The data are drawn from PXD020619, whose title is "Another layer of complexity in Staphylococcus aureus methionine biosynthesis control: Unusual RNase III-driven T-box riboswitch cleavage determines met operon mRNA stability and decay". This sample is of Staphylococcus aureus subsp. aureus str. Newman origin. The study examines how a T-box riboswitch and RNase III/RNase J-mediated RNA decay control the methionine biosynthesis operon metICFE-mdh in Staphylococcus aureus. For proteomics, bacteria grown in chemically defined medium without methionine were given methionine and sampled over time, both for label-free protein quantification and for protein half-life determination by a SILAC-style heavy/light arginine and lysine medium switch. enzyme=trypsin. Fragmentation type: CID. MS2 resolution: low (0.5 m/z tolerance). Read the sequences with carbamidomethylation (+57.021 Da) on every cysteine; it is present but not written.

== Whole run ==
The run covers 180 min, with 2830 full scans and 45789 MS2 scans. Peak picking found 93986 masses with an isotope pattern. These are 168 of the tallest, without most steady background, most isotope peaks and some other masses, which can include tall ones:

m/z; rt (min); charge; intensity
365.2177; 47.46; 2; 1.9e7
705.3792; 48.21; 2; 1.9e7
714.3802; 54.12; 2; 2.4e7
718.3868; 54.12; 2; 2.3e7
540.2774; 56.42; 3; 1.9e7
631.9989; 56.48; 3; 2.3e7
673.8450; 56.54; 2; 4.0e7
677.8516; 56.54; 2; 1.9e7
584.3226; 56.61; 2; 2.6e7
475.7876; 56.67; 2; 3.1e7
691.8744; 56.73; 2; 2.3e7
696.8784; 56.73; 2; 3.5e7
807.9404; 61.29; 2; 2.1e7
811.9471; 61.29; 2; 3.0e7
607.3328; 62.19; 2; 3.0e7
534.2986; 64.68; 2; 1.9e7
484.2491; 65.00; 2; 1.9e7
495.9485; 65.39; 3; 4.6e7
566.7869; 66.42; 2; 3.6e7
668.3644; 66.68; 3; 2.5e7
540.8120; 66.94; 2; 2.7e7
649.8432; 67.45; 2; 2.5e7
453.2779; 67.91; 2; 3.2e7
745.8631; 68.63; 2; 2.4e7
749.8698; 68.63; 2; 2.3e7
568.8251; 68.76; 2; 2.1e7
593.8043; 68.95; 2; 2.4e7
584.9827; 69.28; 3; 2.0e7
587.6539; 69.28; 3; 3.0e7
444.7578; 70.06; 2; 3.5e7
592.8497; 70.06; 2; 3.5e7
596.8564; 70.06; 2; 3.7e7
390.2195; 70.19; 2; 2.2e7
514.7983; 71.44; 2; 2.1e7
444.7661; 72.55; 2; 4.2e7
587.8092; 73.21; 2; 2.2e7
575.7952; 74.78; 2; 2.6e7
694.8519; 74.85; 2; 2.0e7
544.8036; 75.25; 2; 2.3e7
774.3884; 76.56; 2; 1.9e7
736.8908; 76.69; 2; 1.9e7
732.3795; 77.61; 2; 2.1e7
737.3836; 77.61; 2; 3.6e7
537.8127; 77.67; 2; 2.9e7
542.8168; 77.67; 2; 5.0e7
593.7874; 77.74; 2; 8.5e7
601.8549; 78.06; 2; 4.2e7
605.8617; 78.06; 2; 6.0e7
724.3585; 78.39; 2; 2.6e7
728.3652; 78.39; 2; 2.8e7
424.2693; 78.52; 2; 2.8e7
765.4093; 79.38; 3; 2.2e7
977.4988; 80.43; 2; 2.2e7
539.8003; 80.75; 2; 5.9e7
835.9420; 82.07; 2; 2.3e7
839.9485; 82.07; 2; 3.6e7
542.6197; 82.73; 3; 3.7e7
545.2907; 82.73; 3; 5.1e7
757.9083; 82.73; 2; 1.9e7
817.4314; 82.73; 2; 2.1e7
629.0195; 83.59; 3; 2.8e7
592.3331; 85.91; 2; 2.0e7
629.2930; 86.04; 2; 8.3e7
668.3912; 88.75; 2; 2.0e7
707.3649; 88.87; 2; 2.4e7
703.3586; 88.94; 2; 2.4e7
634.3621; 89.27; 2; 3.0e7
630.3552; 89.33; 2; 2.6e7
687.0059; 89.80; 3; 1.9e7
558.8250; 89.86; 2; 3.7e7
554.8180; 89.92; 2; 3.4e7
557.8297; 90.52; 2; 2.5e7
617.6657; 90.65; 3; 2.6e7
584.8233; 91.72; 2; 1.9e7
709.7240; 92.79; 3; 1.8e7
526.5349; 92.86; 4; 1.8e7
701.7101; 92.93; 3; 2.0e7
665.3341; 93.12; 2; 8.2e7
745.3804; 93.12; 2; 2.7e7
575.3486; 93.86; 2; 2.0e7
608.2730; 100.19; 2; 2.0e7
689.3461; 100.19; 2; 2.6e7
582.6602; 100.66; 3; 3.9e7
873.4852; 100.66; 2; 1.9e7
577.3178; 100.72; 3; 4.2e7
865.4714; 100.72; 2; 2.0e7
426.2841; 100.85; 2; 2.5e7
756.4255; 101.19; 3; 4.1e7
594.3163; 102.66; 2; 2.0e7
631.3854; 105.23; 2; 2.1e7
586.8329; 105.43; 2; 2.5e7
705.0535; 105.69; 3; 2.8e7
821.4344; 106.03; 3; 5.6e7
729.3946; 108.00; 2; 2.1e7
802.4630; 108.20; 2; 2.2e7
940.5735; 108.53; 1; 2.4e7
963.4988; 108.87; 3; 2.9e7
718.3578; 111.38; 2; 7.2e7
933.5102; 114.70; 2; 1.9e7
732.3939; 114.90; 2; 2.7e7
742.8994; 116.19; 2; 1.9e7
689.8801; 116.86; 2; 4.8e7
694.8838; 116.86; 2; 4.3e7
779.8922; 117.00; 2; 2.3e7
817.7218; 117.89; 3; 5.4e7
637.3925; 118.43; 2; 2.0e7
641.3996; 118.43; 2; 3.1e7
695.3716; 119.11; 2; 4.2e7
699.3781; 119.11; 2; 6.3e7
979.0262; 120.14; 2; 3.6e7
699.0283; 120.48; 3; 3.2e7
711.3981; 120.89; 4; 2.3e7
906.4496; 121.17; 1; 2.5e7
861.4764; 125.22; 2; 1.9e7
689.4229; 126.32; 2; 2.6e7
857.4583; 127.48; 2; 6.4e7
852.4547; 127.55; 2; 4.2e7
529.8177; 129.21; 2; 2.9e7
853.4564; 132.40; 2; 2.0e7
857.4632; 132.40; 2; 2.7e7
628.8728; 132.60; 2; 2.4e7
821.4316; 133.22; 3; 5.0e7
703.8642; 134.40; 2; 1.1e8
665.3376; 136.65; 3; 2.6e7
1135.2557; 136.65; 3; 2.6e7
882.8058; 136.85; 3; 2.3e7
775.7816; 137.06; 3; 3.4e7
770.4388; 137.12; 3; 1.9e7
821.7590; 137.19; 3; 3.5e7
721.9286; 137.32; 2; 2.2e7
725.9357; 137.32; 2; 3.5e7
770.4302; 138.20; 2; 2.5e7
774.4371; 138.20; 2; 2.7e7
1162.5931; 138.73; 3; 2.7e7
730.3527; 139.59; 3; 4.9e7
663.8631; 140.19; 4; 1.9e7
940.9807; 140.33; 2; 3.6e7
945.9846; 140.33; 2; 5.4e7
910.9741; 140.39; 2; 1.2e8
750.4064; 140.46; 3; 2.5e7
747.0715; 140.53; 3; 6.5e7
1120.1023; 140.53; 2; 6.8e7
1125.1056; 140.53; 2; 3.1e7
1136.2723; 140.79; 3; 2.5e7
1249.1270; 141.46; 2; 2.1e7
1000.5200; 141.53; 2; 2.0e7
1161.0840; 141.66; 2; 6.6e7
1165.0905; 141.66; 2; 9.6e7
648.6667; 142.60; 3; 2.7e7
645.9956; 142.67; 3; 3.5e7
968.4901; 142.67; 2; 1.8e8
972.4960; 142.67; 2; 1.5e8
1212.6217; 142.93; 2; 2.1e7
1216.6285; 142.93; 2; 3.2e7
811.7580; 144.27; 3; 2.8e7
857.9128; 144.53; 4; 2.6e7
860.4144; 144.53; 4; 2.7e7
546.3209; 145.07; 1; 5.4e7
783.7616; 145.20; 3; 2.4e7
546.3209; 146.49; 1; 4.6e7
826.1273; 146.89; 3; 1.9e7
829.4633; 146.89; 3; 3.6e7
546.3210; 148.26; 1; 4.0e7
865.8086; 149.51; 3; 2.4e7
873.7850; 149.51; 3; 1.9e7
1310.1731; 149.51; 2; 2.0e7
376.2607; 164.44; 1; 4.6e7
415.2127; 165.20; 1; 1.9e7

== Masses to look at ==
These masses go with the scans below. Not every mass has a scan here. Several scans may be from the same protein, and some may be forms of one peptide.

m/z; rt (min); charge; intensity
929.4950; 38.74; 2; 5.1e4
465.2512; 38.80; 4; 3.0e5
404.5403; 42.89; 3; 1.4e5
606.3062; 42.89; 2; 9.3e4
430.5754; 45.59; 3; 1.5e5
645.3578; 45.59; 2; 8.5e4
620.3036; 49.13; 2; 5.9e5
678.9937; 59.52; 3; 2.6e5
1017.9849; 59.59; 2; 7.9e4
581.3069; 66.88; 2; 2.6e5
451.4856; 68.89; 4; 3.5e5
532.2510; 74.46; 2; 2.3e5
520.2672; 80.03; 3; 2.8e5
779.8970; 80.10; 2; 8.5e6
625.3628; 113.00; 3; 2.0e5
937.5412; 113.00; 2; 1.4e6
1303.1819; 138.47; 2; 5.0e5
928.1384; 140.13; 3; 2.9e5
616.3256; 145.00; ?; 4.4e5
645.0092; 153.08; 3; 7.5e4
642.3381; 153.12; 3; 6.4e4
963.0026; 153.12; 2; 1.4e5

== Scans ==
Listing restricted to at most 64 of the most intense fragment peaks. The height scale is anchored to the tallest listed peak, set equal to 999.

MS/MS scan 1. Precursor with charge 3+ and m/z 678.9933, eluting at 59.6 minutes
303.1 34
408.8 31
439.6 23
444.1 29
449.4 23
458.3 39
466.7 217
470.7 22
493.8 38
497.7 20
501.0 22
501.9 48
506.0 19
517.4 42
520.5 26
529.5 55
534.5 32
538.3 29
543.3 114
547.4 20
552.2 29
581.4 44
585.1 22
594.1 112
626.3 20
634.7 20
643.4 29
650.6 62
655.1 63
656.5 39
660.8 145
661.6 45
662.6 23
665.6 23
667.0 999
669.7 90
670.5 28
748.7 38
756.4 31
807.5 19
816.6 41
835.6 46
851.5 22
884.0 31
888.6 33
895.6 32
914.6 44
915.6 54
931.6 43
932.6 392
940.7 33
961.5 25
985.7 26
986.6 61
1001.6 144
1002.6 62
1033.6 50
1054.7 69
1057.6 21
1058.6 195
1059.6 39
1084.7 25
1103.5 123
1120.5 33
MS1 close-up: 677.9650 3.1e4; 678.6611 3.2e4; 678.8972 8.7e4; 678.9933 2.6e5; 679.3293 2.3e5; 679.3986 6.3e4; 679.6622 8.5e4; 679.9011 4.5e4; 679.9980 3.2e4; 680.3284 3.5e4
Potential peptides: {"FR(+10)GDGLCVSTPSGSTAYNK(+8)": 0.99}
Fragment matches: y8 835.6; y9 932.6; y9++ 466.7; y10 1033.6; y10++ 517.4; b6 656.5; b7 816.6; b8 915.6; b9++ 501.9; b10 1103.5; b17++ 884.0; b5 or b10-H2O++ 543.3

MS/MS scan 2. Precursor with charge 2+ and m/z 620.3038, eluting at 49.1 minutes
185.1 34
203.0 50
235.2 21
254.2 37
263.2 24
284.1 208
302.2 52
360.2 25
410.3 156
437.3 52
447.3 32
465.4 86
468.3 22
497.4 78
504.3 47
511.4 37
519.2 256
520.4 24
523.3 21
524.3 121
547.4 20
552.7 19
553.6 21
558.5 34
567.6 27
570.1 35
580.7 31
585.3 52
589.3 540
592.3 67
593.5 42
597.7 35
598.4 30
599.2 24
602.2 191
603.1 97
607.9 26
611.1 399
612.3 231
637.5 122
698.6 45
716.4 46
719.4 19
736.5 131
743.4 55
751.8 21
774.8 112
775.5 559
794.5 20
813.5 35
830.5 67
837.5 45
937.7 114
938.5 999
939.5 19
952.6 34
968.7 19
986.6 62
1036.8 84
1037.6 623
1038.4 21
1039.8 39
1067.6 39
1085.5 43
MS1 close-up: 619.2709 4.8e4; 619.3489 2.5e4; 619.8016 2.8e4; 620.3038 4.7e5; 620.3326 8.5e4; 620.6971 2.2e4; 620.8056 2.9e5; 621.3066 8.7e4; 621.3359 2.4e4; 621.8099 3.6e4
Potential peptides: {"TTVYYDQDVK(+8)": 0.99}
Fragment matches: y2 254.2; y4 497.4; y6 775.5; y7 938.5; y8 1037.6; y8++ 519.2; b2 203.0; b3 302.2; b4 465.4; b6 743.4; b8 986.6; b9 1085.5; b2-H2O 185.1; b3-H2O 284.1; b4-H2O 447.3; b9-H2O 1067.6; a4 437.3; precursor-H2O++ 611.1; y7 isotope 939.5; y8 isotope 1038.4

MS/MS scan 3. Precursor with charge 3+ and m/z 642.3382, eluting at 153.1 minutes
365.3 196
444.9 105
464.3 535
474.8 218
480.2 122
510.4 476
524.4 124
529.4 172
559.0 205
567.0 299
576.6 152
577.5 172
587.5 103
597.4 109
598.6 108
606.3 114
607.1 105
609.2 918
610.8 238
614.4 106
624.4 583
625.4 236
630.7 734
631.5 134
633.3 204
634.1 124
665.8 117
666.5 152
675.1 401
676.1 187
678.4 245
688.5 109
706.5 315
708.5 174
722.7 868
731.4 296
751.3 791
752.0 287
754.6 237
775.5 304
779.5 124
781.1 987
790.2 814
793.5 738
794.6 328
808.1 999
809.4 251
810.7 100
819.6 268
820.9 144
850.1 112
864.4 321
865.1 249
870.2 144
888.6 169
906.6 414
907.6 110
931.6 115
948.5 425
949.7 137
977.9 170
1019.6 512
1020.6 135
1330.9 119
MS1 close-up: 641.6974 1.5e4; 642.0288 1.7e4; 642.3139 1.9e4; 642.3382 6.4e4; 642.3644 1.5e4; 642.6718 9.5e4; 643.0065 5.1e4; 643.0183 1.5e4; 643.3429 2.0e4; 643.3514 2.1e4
Potential peptides: {"YGAVDTVIEAIDTIVMSK": 0.99}
Fragment matches: y3 365.3; y4 464.3; y5 577.5; y6 678.4; y7 793.5; y8 906.6; b7 706.5; b8 819.6; b9 948.5; b9++ 474.8; b10 1019.6; b10++ 510.4; b11++ 567.0; b12++ 624.4; b13++ 675.1; b14++ 731.4; b15++ 781.1; b7-H2O 688.5; b14-H2O++ 722.7; y7 isotope 794.6; y8 isotope 907.6; b9 isotope 949.7; b10 isotope 1020.6

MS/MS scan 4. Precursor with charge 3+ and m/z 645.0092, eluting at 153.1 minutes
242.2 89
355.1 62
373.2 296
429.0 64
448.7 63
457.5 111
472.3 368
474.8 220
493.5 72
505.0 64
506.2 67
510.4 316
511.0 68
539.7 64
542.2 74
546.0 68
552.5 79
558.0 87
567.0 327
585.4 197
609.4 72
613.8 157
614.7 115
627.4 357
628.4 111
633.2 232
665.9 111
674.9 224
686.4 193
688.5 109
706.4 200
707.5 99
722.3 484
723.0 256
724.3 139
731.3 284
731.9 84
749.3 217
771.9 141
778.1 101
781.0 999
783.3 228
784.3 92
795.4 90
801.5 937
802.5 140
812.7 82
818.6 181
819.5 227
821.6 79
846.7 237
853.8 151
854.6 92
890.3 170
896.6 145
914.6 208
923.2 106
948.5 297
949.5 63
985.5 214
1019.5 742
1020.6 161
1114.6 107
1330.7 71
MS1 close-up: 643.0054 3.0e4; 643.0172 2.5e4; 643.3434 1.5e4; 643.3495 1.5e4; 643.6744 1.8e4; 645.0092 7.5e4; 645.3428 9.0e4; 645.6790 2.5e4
Compared with scan 3, this peptide measures about 8.01 Da heavier. Recurring here: that scan's b9, b9++, b10, b10++, b11++, b13++, b14++ and b15++. Moved by the same mass: scan 3's y3 to 373.2, y4 to 472.3, y5 to 585.4, y6 to 686.4, y7 to 801.5.
Potential peptides: {"YGAVDTVIEAIDTIVMSK(+8)": 0.99}
Fragment matches: y2 242.2; y3 373.2; y4 472.3; y5 585.4; y6 686.4; y7 801.5; y8 914.6; y9 985.5; y9++ 493.5; y10 1114.6; y15++ 821.6; b5 506.2; b7 706.4; b8 819.5; b9 948.5; b9++ 474.8; b10 1019.5; b10++ 510.4; b11++ 567.0; b13++ 674.9; b14++ 731.3; b15++ 781.0; b16++ 846.7; b17++ 890.3; y3-H2O 355.1; y7-H2O 783.3; b13-H2O 1330.7; b13-H2O++ 665.9; b14-H2O++ 722.3; y10++ or b11-H2O++ 558.0; y14++ or b15-H2O++ 771.9; b7 isotope 707.5; y7-H2O isotope 784.3; y7 isotope 802.5; b9 isotope 949.5; b10 isotope 1020.6

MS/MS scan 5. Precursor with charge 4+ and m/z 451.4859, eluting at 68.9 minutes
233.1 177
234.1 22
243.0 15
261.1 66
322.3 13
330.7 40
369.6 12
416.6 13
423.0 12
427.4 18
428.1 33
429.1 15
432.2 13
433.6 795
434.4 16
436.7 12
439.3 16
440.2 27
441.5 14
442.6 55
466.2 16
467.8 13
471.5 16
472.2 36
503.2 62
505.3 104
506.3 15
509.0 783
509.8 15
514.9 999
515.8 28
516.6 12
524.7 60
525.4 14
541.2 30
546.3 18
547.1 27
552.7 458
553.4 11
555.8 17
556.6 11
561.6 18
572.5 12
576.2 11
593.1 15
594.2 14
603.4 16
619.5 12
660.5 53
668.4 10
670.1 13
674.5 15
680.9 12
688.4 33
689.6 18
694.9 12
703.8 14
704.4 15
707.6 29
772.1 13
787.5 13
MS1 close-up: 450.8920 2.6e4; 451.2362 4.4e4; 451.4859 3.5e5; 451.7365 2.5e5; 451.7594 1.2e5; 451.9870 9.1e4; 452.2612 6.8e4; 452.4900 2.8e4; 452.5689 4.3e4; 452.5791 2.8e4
Potential peptides: {"FIEDNK(+8)NGFK(+8)EFYK(+8)": 0.99}
Fragment matches: y8++ 524.7; y10+++ 433.6; y11++ 707.6; y11+++ 472.2; y12+++ 514.9; y13+++ 552.7; b2 261.1; b4 505.3; a2 or y3++ 233.1; b4 isotope 506.3

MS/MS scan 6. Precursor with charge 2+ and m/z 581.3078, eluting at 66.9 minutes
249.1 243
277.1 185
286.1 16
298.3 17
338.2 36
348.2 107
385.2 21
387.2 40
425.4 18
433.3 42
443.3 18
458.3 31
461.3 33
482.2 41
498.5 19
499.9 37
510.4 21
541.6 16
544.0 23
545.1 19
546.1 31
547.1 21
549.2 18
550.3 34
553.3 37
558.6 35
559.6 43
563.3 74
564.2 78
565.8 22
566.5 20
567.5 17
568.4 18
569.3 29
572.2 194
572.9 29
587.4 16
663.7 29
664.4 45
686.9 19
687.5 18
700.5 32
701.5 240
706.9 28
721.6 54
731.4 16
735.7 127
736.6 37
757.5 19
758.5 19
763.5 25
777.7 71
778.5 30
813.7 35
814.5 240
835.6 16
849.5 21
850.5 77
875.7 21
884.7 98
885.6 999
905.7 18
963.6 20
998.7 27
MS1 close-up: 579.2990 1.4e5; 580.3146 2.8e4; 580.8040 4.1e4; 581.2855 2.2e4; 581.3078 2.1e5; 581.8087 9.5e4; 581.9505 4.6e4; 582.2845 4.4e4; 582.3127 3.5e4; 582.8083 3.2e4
Potential peptides: {"YLALNEATMK(+8)": 0.99}
Fragment matches: y3 387.2; y4 458.3; y6 701.5; y7 814.5; y8 885.6; y9 998.7; y9++ 499.9; b2 277.1; b3 348.2; b4 461.3; y5-H2O 569.3; a2 249.1; a4 433.3; precursor-H2O++ 572.2

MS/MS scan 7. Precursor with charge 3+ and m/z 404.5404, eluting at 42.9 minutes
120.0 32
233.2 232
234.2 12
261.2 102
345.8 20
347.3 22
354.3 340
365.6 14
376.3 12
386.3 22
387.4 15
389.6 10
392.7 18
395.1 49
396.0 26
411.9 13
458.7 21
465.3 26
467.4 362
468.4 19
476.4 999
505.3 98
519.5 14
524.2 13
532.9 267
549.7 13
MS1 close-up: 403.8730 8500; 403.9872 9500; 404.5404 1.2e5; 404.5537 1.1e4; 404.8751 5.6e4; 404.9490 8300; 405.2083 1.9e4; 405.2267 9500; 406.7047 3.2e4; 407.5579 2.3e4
Potential peptides: {"FIEDNKNGFK": 0.99}
Fragment matches: y4 465.3; y6++ 354.3; y8++ 476.4; y9++ 532.9; b2 261.2; b4 505.3; y8-H2O++ 467.4; a2 or y4++ 233.2

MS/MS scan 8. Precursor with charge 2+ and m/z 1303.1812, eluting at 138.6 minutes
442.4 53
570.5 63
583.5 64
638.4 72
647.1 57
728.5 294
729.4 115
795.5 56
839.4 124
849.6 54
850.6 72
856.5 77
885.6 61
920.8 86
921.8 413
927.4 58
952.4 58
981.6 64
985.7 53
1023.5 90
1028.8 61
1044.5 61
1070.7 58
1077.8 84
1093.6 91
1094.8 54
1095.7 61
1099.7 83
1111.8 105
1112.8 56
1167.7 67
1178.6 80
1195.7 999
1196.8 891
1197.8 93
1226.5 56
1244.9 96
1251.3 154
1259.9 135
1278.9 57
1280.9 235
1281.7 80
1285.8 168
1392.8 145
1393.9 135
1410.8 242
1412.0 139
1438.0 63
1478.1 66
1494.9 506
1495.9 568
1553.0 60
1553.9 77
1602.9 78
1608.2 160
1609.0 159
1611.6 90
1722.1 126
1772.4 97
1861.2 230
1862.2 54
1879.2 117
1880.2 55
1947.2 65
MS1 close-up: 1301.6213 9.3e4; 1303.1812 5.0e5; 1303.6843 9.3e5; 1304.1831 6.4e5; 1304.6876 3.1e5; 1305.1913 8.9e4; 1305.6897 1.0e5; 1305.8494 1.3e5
Potential peptides: {"LADELNTQLLGELPLEQPSWNPK": 0.90}
Fragment matches: y6 728.5; y7 856.5; y8 985.7; y10 1195.7; y12 1438.0; y13 1494.9; y14 1608.2; b8 885.6; b10 1111.8; b13 1410.8; y7-NH3 839.4; y10-NH3 1178.6; b6-H2O 638.4; b9-NH3 981.6; b10-H2O 1093.6; b10-NH3 1094.8; b12-NH3 1280.9; b13-H2O 1392.8; b15-H2O 1602.9; b17-NH3 1861.2; a16 1722.1; a18 1947.2; b10 isotope 1112.8; y10 isotope 1196.8; b12-NH3 isotope 1281.7; y13 isotope 1495.9; y14 isotope 1609.0; b17-NH3 isotope 1862.2

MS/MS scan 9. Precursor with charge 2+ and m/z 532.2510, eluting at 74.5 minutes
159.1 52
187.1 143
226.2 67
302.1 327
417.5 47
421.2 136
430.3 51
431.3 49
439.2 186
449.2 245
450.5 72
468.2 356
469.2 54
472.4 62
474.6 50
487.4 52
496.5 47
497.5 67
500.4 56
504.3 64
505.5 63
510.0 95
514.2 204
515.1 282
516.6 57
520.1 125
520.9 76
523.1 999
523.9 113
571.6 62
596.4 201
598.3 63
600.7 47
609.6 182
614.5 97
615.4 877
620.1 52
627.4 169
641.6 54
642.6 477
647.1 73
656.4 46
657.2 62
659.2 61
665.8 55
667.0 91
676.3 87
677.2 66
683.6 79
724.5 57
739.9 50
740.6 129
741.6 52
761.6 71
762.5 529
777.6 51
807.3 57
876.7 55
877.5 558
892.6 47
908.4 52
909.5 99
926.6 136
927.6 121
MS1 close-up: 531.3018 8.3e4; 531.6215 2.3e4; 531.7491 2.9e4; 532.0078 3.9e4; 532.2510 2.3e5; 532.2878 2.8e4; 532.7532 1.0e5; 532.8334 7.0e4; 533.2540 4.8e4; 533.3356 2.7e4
Potential peptides: {"DADFFNQAK(+8)": 0.99}
Fragment matches: y2 226.2; y4 468.2; y5 615.4; y6 762.5; y7 877.5; y7++ 439.2; b2 187.1; b3 302.1; b4 449.2; b5 596.4; b8 909.5; y5-NH3 598.3; a2 159.1; a4 421.2; precursor-H2O++ 523.1; y4 isotope 469.2

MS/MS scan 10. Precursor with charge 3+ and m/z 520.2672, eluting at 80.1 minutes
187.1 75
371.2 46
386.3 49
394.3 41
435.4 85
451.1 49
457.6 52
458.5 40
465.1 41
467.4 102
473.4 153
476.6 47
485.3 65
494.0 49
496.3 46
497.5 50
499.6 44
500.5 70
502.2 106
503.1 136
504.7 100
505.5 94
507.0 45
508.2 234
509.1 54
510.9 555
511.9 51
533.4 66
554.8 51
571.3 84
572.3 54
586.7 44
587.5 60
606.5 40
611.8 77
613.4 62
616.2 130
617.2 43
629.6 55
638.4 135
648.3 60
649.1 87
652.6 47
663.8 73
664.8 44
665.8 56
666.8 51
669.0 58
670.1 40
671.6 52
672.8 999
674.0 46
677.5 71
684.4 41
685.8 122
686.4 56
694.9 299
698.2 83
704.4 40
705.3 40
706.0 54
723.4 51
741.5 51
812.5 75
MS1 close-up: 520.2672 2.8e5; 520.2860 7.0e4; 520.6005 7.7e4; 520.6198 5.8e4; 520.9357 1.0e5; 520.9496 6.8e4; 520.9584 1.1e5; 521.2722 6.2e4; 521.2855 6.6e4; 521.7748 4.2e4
Potential peptides: {"AVLTDIQNGNFSNR(+10)": 0.99}
Fragment matches: y3 386.3; y4 533.4; y6 704.4; y11++ 638.4; y12++ 694.9; b6 613.4; b7 741.5; y12-H2O++ 685.8; b10-H2O++ 504.7

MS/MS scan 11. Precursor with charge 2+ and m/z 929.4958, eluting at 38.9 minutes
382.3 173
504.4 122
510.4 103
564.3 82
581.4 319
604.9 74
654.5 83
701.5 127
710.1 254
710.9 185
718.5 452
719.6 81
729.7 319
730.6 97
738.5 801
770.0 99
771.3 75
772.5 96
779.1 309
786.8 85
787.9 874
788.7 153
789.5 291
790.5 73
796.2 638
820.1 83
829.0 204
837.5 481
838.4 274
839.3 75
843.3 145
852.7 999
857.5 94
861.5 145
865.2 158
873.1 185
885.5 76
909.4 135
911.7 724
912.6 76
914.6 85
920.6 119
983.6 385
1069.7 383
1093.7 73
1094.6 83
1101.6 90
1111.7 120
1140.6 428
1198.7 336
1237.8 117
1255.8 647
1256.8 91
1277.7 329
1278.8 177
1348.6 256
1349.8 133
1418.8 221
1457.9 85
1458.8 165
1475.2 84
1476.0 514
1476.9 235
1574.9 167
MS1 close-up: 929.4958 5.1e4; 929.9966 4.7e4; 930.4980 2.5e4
Potential peptides: {"IAVVGYGSQGHAHAQNLK(+8)": 0.99}
Fragment matches: y3 382.3; y4 510.4; y5 581.4; y6 718.5; y7 789.5; y9 983.6; y10 1111.7; y11 1198.7; y12 1255.8; y13 1418.8; y13++ 710.1; y14++ 738.5; y15 1574.9; y15++ 787.9; y16++ 837.5; y17++ 873.1; b11 1069.7; b12 1140.6; b13 1277.7; b15 1476.9; b16++ 796.2; b17++ 852.7; y6-NH3 701.5; y7-NH3 772.5; y10-H2O 1093.7; y12-H2O 1237.8; y14-H2O 1457.9; b9-H2O 857.5; b10-H2O 914.6; b15-H2O 1458.8; precursor-H2O++ 920.6; y6 isotope 719.6; y7 isotope 790.5; y12 isotope 1256.8; b13 isotope 1278.8

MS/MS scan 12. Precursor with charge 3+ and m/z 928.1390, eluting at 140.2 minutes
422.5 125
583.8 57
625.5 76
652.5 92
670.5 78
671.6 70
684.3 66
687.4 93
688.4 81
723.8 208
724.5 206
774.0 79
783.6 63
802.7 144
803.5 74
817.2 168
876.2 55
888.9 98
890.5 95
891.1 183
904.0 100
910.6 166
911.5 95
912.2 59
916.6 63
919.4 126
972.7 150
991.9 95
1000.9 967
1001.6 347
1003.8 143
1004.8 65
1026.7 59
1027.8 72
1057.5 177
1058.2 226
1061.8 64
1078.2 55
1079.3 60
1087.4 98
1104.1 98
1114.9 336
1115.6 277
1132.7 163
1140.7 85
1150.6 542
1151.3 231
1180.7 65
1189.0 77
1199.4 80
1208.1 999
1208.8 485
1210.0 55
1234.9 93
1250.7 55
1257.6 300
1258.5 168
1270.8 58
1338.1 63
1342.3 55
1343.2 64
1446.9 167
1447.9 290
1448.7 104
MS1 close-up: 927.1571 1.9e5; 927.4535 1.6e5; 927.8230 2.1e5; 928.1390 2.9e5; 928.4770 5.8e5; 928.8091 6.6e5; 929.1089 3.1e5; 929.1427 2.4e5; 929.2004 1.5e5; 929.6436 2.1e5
Potential peptides: {"VGLVDADIYGFSVPDMMGIDEK(+8)PGIK(+8)": 0.99}
Fragment matches: y4 422.5; y6 687.4; y7 802.7; y9 972.7; y11 1234.9; y13 1446.9; y15++ 817.2; y16++ 890.5; y17++ 919.4; y18++ 1000.9; y19++ 1057.5; y20++ 1114.9; y23++ 1257.6; y25++ 1342.3; b7 670.5; b8 783.6; b10 1003.8; b7-H2O 652.5; b11-H2O 1132.7; y7 isotope 803.5; b10 isotope 1004.8

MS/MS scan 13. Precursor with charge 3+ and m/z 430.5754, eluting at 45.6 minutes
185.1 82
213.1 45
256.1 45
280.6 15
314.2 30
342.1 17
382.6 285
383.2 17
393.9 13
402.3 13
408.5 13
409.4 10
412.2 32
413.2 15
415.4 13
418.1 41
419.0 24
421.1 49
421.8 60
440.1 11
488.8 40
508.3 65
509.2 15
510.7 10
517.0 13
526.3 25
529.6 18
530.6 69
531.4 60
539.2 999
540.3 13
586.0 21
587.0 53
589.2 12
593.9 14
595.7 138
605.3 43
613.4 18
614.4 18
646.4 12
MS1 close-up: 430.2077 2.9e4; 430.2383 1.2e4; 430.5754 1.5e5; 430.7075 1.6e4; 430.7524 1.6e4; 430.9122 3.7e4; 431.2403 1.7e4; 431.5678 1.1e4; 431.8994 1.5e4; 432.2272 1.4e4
Potential peptides: {"VITPDVK(+8)ENMK(+8)": 0.99}
Fragment matches: y6++ 382.6; y8++ 488.8; y9++ 539.2; y10++ 595.7; b2 213.1; b3 314.2; b5 526.3; b5-H2O 508.3; a2 185.1; b5-H2O isotope 509.2

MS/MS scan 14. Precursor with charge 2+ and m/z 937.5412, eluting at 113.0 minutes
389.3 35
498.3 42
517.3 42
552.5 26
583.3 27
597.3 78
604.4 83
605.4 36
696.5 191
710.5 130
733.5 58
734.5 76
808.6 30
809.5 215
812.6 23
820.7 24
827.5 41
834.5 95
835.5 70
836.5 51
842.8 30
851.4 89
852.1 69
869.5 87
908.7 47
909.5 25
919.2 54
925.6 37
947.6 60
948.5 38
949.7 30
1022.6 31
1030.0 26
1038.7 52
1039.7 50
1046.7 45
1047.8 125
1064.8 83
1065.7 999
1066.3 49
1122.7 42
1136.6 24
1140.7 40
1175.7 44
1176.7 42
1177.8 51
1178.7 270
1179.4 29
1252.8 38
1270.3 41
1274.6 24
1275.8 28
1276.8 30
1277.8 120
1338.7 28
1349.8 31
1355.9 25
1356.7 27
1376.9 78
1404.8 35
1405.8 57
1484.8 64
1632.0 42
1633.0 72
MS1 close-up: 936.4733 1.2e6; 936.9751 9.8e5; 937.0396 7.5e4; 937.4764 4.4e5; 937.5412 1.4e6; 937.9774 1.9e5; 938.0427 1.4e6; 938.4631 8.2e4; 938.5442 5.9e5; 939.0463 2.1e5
Potential peptides: {"AIVDVVVIPVGTEGPSVSK(+8)": 0.90}
Fragment matches: y8 812.6; y9 869.5; y11 1065.7; y12 1178.7; y13 1277.8; y14 1376.9; b5 498.3; b6 597.3; b7 696.5; b8 809.5; b14 1349.8; b17 1633.0; y9-H2O 851.4

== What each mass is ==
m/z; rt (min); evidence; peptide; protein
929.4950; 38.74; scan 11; IAVVGYGSQGHAHAQNLK(+8); ilvC
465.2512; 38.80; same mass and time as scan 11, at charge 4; IAVVGYGSQGHAHAQNLK(+8); ilvC
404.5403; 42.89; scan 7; FIEDNKNGFK; ilvC
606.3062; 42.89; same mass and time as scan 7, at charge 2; FIEDNKNGFK; ilvC
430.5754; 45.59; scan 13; VITPDVK(+8)ENMK(+8); ilvC
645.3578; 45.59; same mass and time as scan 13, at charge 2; VITPDVK(+8)ENMK(+8); ilvC
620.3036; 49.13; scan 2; TTVYYDQDVK(+8); ilvC
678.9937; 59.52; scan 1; FR(+10)GDGLCVSTPSGSTAYNK(+8); nadK
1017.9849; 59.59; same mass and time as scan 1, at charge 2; FR(+10)GDGLCVSTPSGSTAYNK(+8); nadK
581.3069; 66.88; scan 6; YLALNEATMK(+8); nadK
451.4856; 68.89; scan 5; FIEDNK(+8)NGFK(+8)EFYK(+8); ilvC
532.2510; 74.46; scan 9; DADFFNQAK(+8); Uncharacterized protein (A0A0H3KGE4)
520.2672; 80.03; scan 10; AVLTDIQNGNFSNR(+10); ilvC
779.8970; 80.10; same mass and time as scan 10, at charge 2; AVLTDIQNGNFSNR(+10); ilvC
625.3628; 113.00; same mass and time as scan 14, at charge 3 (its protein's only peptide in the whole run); AIVDVVVIPVGTEGPSVSK(+8); Uncharacterized protein (A0A0H3K8C7) (rests on one peptide)
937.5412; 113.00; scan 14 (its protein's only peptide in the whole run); AIVDVVVIPVGTEGPSVSK(+8); Uncharacterized protein (A0A0H3K8C7) (rests on one peptide)
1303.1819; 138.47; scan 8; LADELNTQLLGELPLEQPSWNPK; Iron-sulfur cluster carrier protein (A0A0H3K9T9)
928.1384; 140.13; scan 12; VGLVDADIYGFSVPDMMGIDEK(+8)PGIK(+8); Iron-sulfur cluster carrier protein (A0A0H3K9T9)
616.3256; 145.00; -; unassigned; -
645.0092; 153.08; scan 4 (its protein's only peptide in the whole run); YGAVDTVIEAIDTIVMSK(+8); tarI2 (rests on one peptide)
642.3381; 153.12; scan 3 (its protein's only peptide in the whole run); YGAVDTVIEAIDTIVMSK; tarI2 (rests on one peptide)
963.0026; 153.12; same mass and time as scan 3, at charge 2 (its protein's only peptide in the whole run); YGAVDTVIEAIDTIVMSK; tarI2 (rests on one peptide)

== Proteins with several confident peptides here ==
- Scans 1 and 6: 2 peptides of NAD kinase (nadK, A6QFL7). These scans cover residues 118-127 and 148-166 of its 269 residues.
- Scans 2, 5, 7, 10, 11 and 13: 6 peptides of Ketol-acid reductoisomerase (NADP(+)) (ilvC, A6QIQ2). These scans cover residues 2-11, 20-37 and 265-303 of its 334 residues.
- Scans 8 and 12: 2 peptides of Iron-sulfur cluster carrier protein (NWMN_2067, A0A0H3K9T9). These scans cover residues 142-167 and 302-324 of its 354 residues.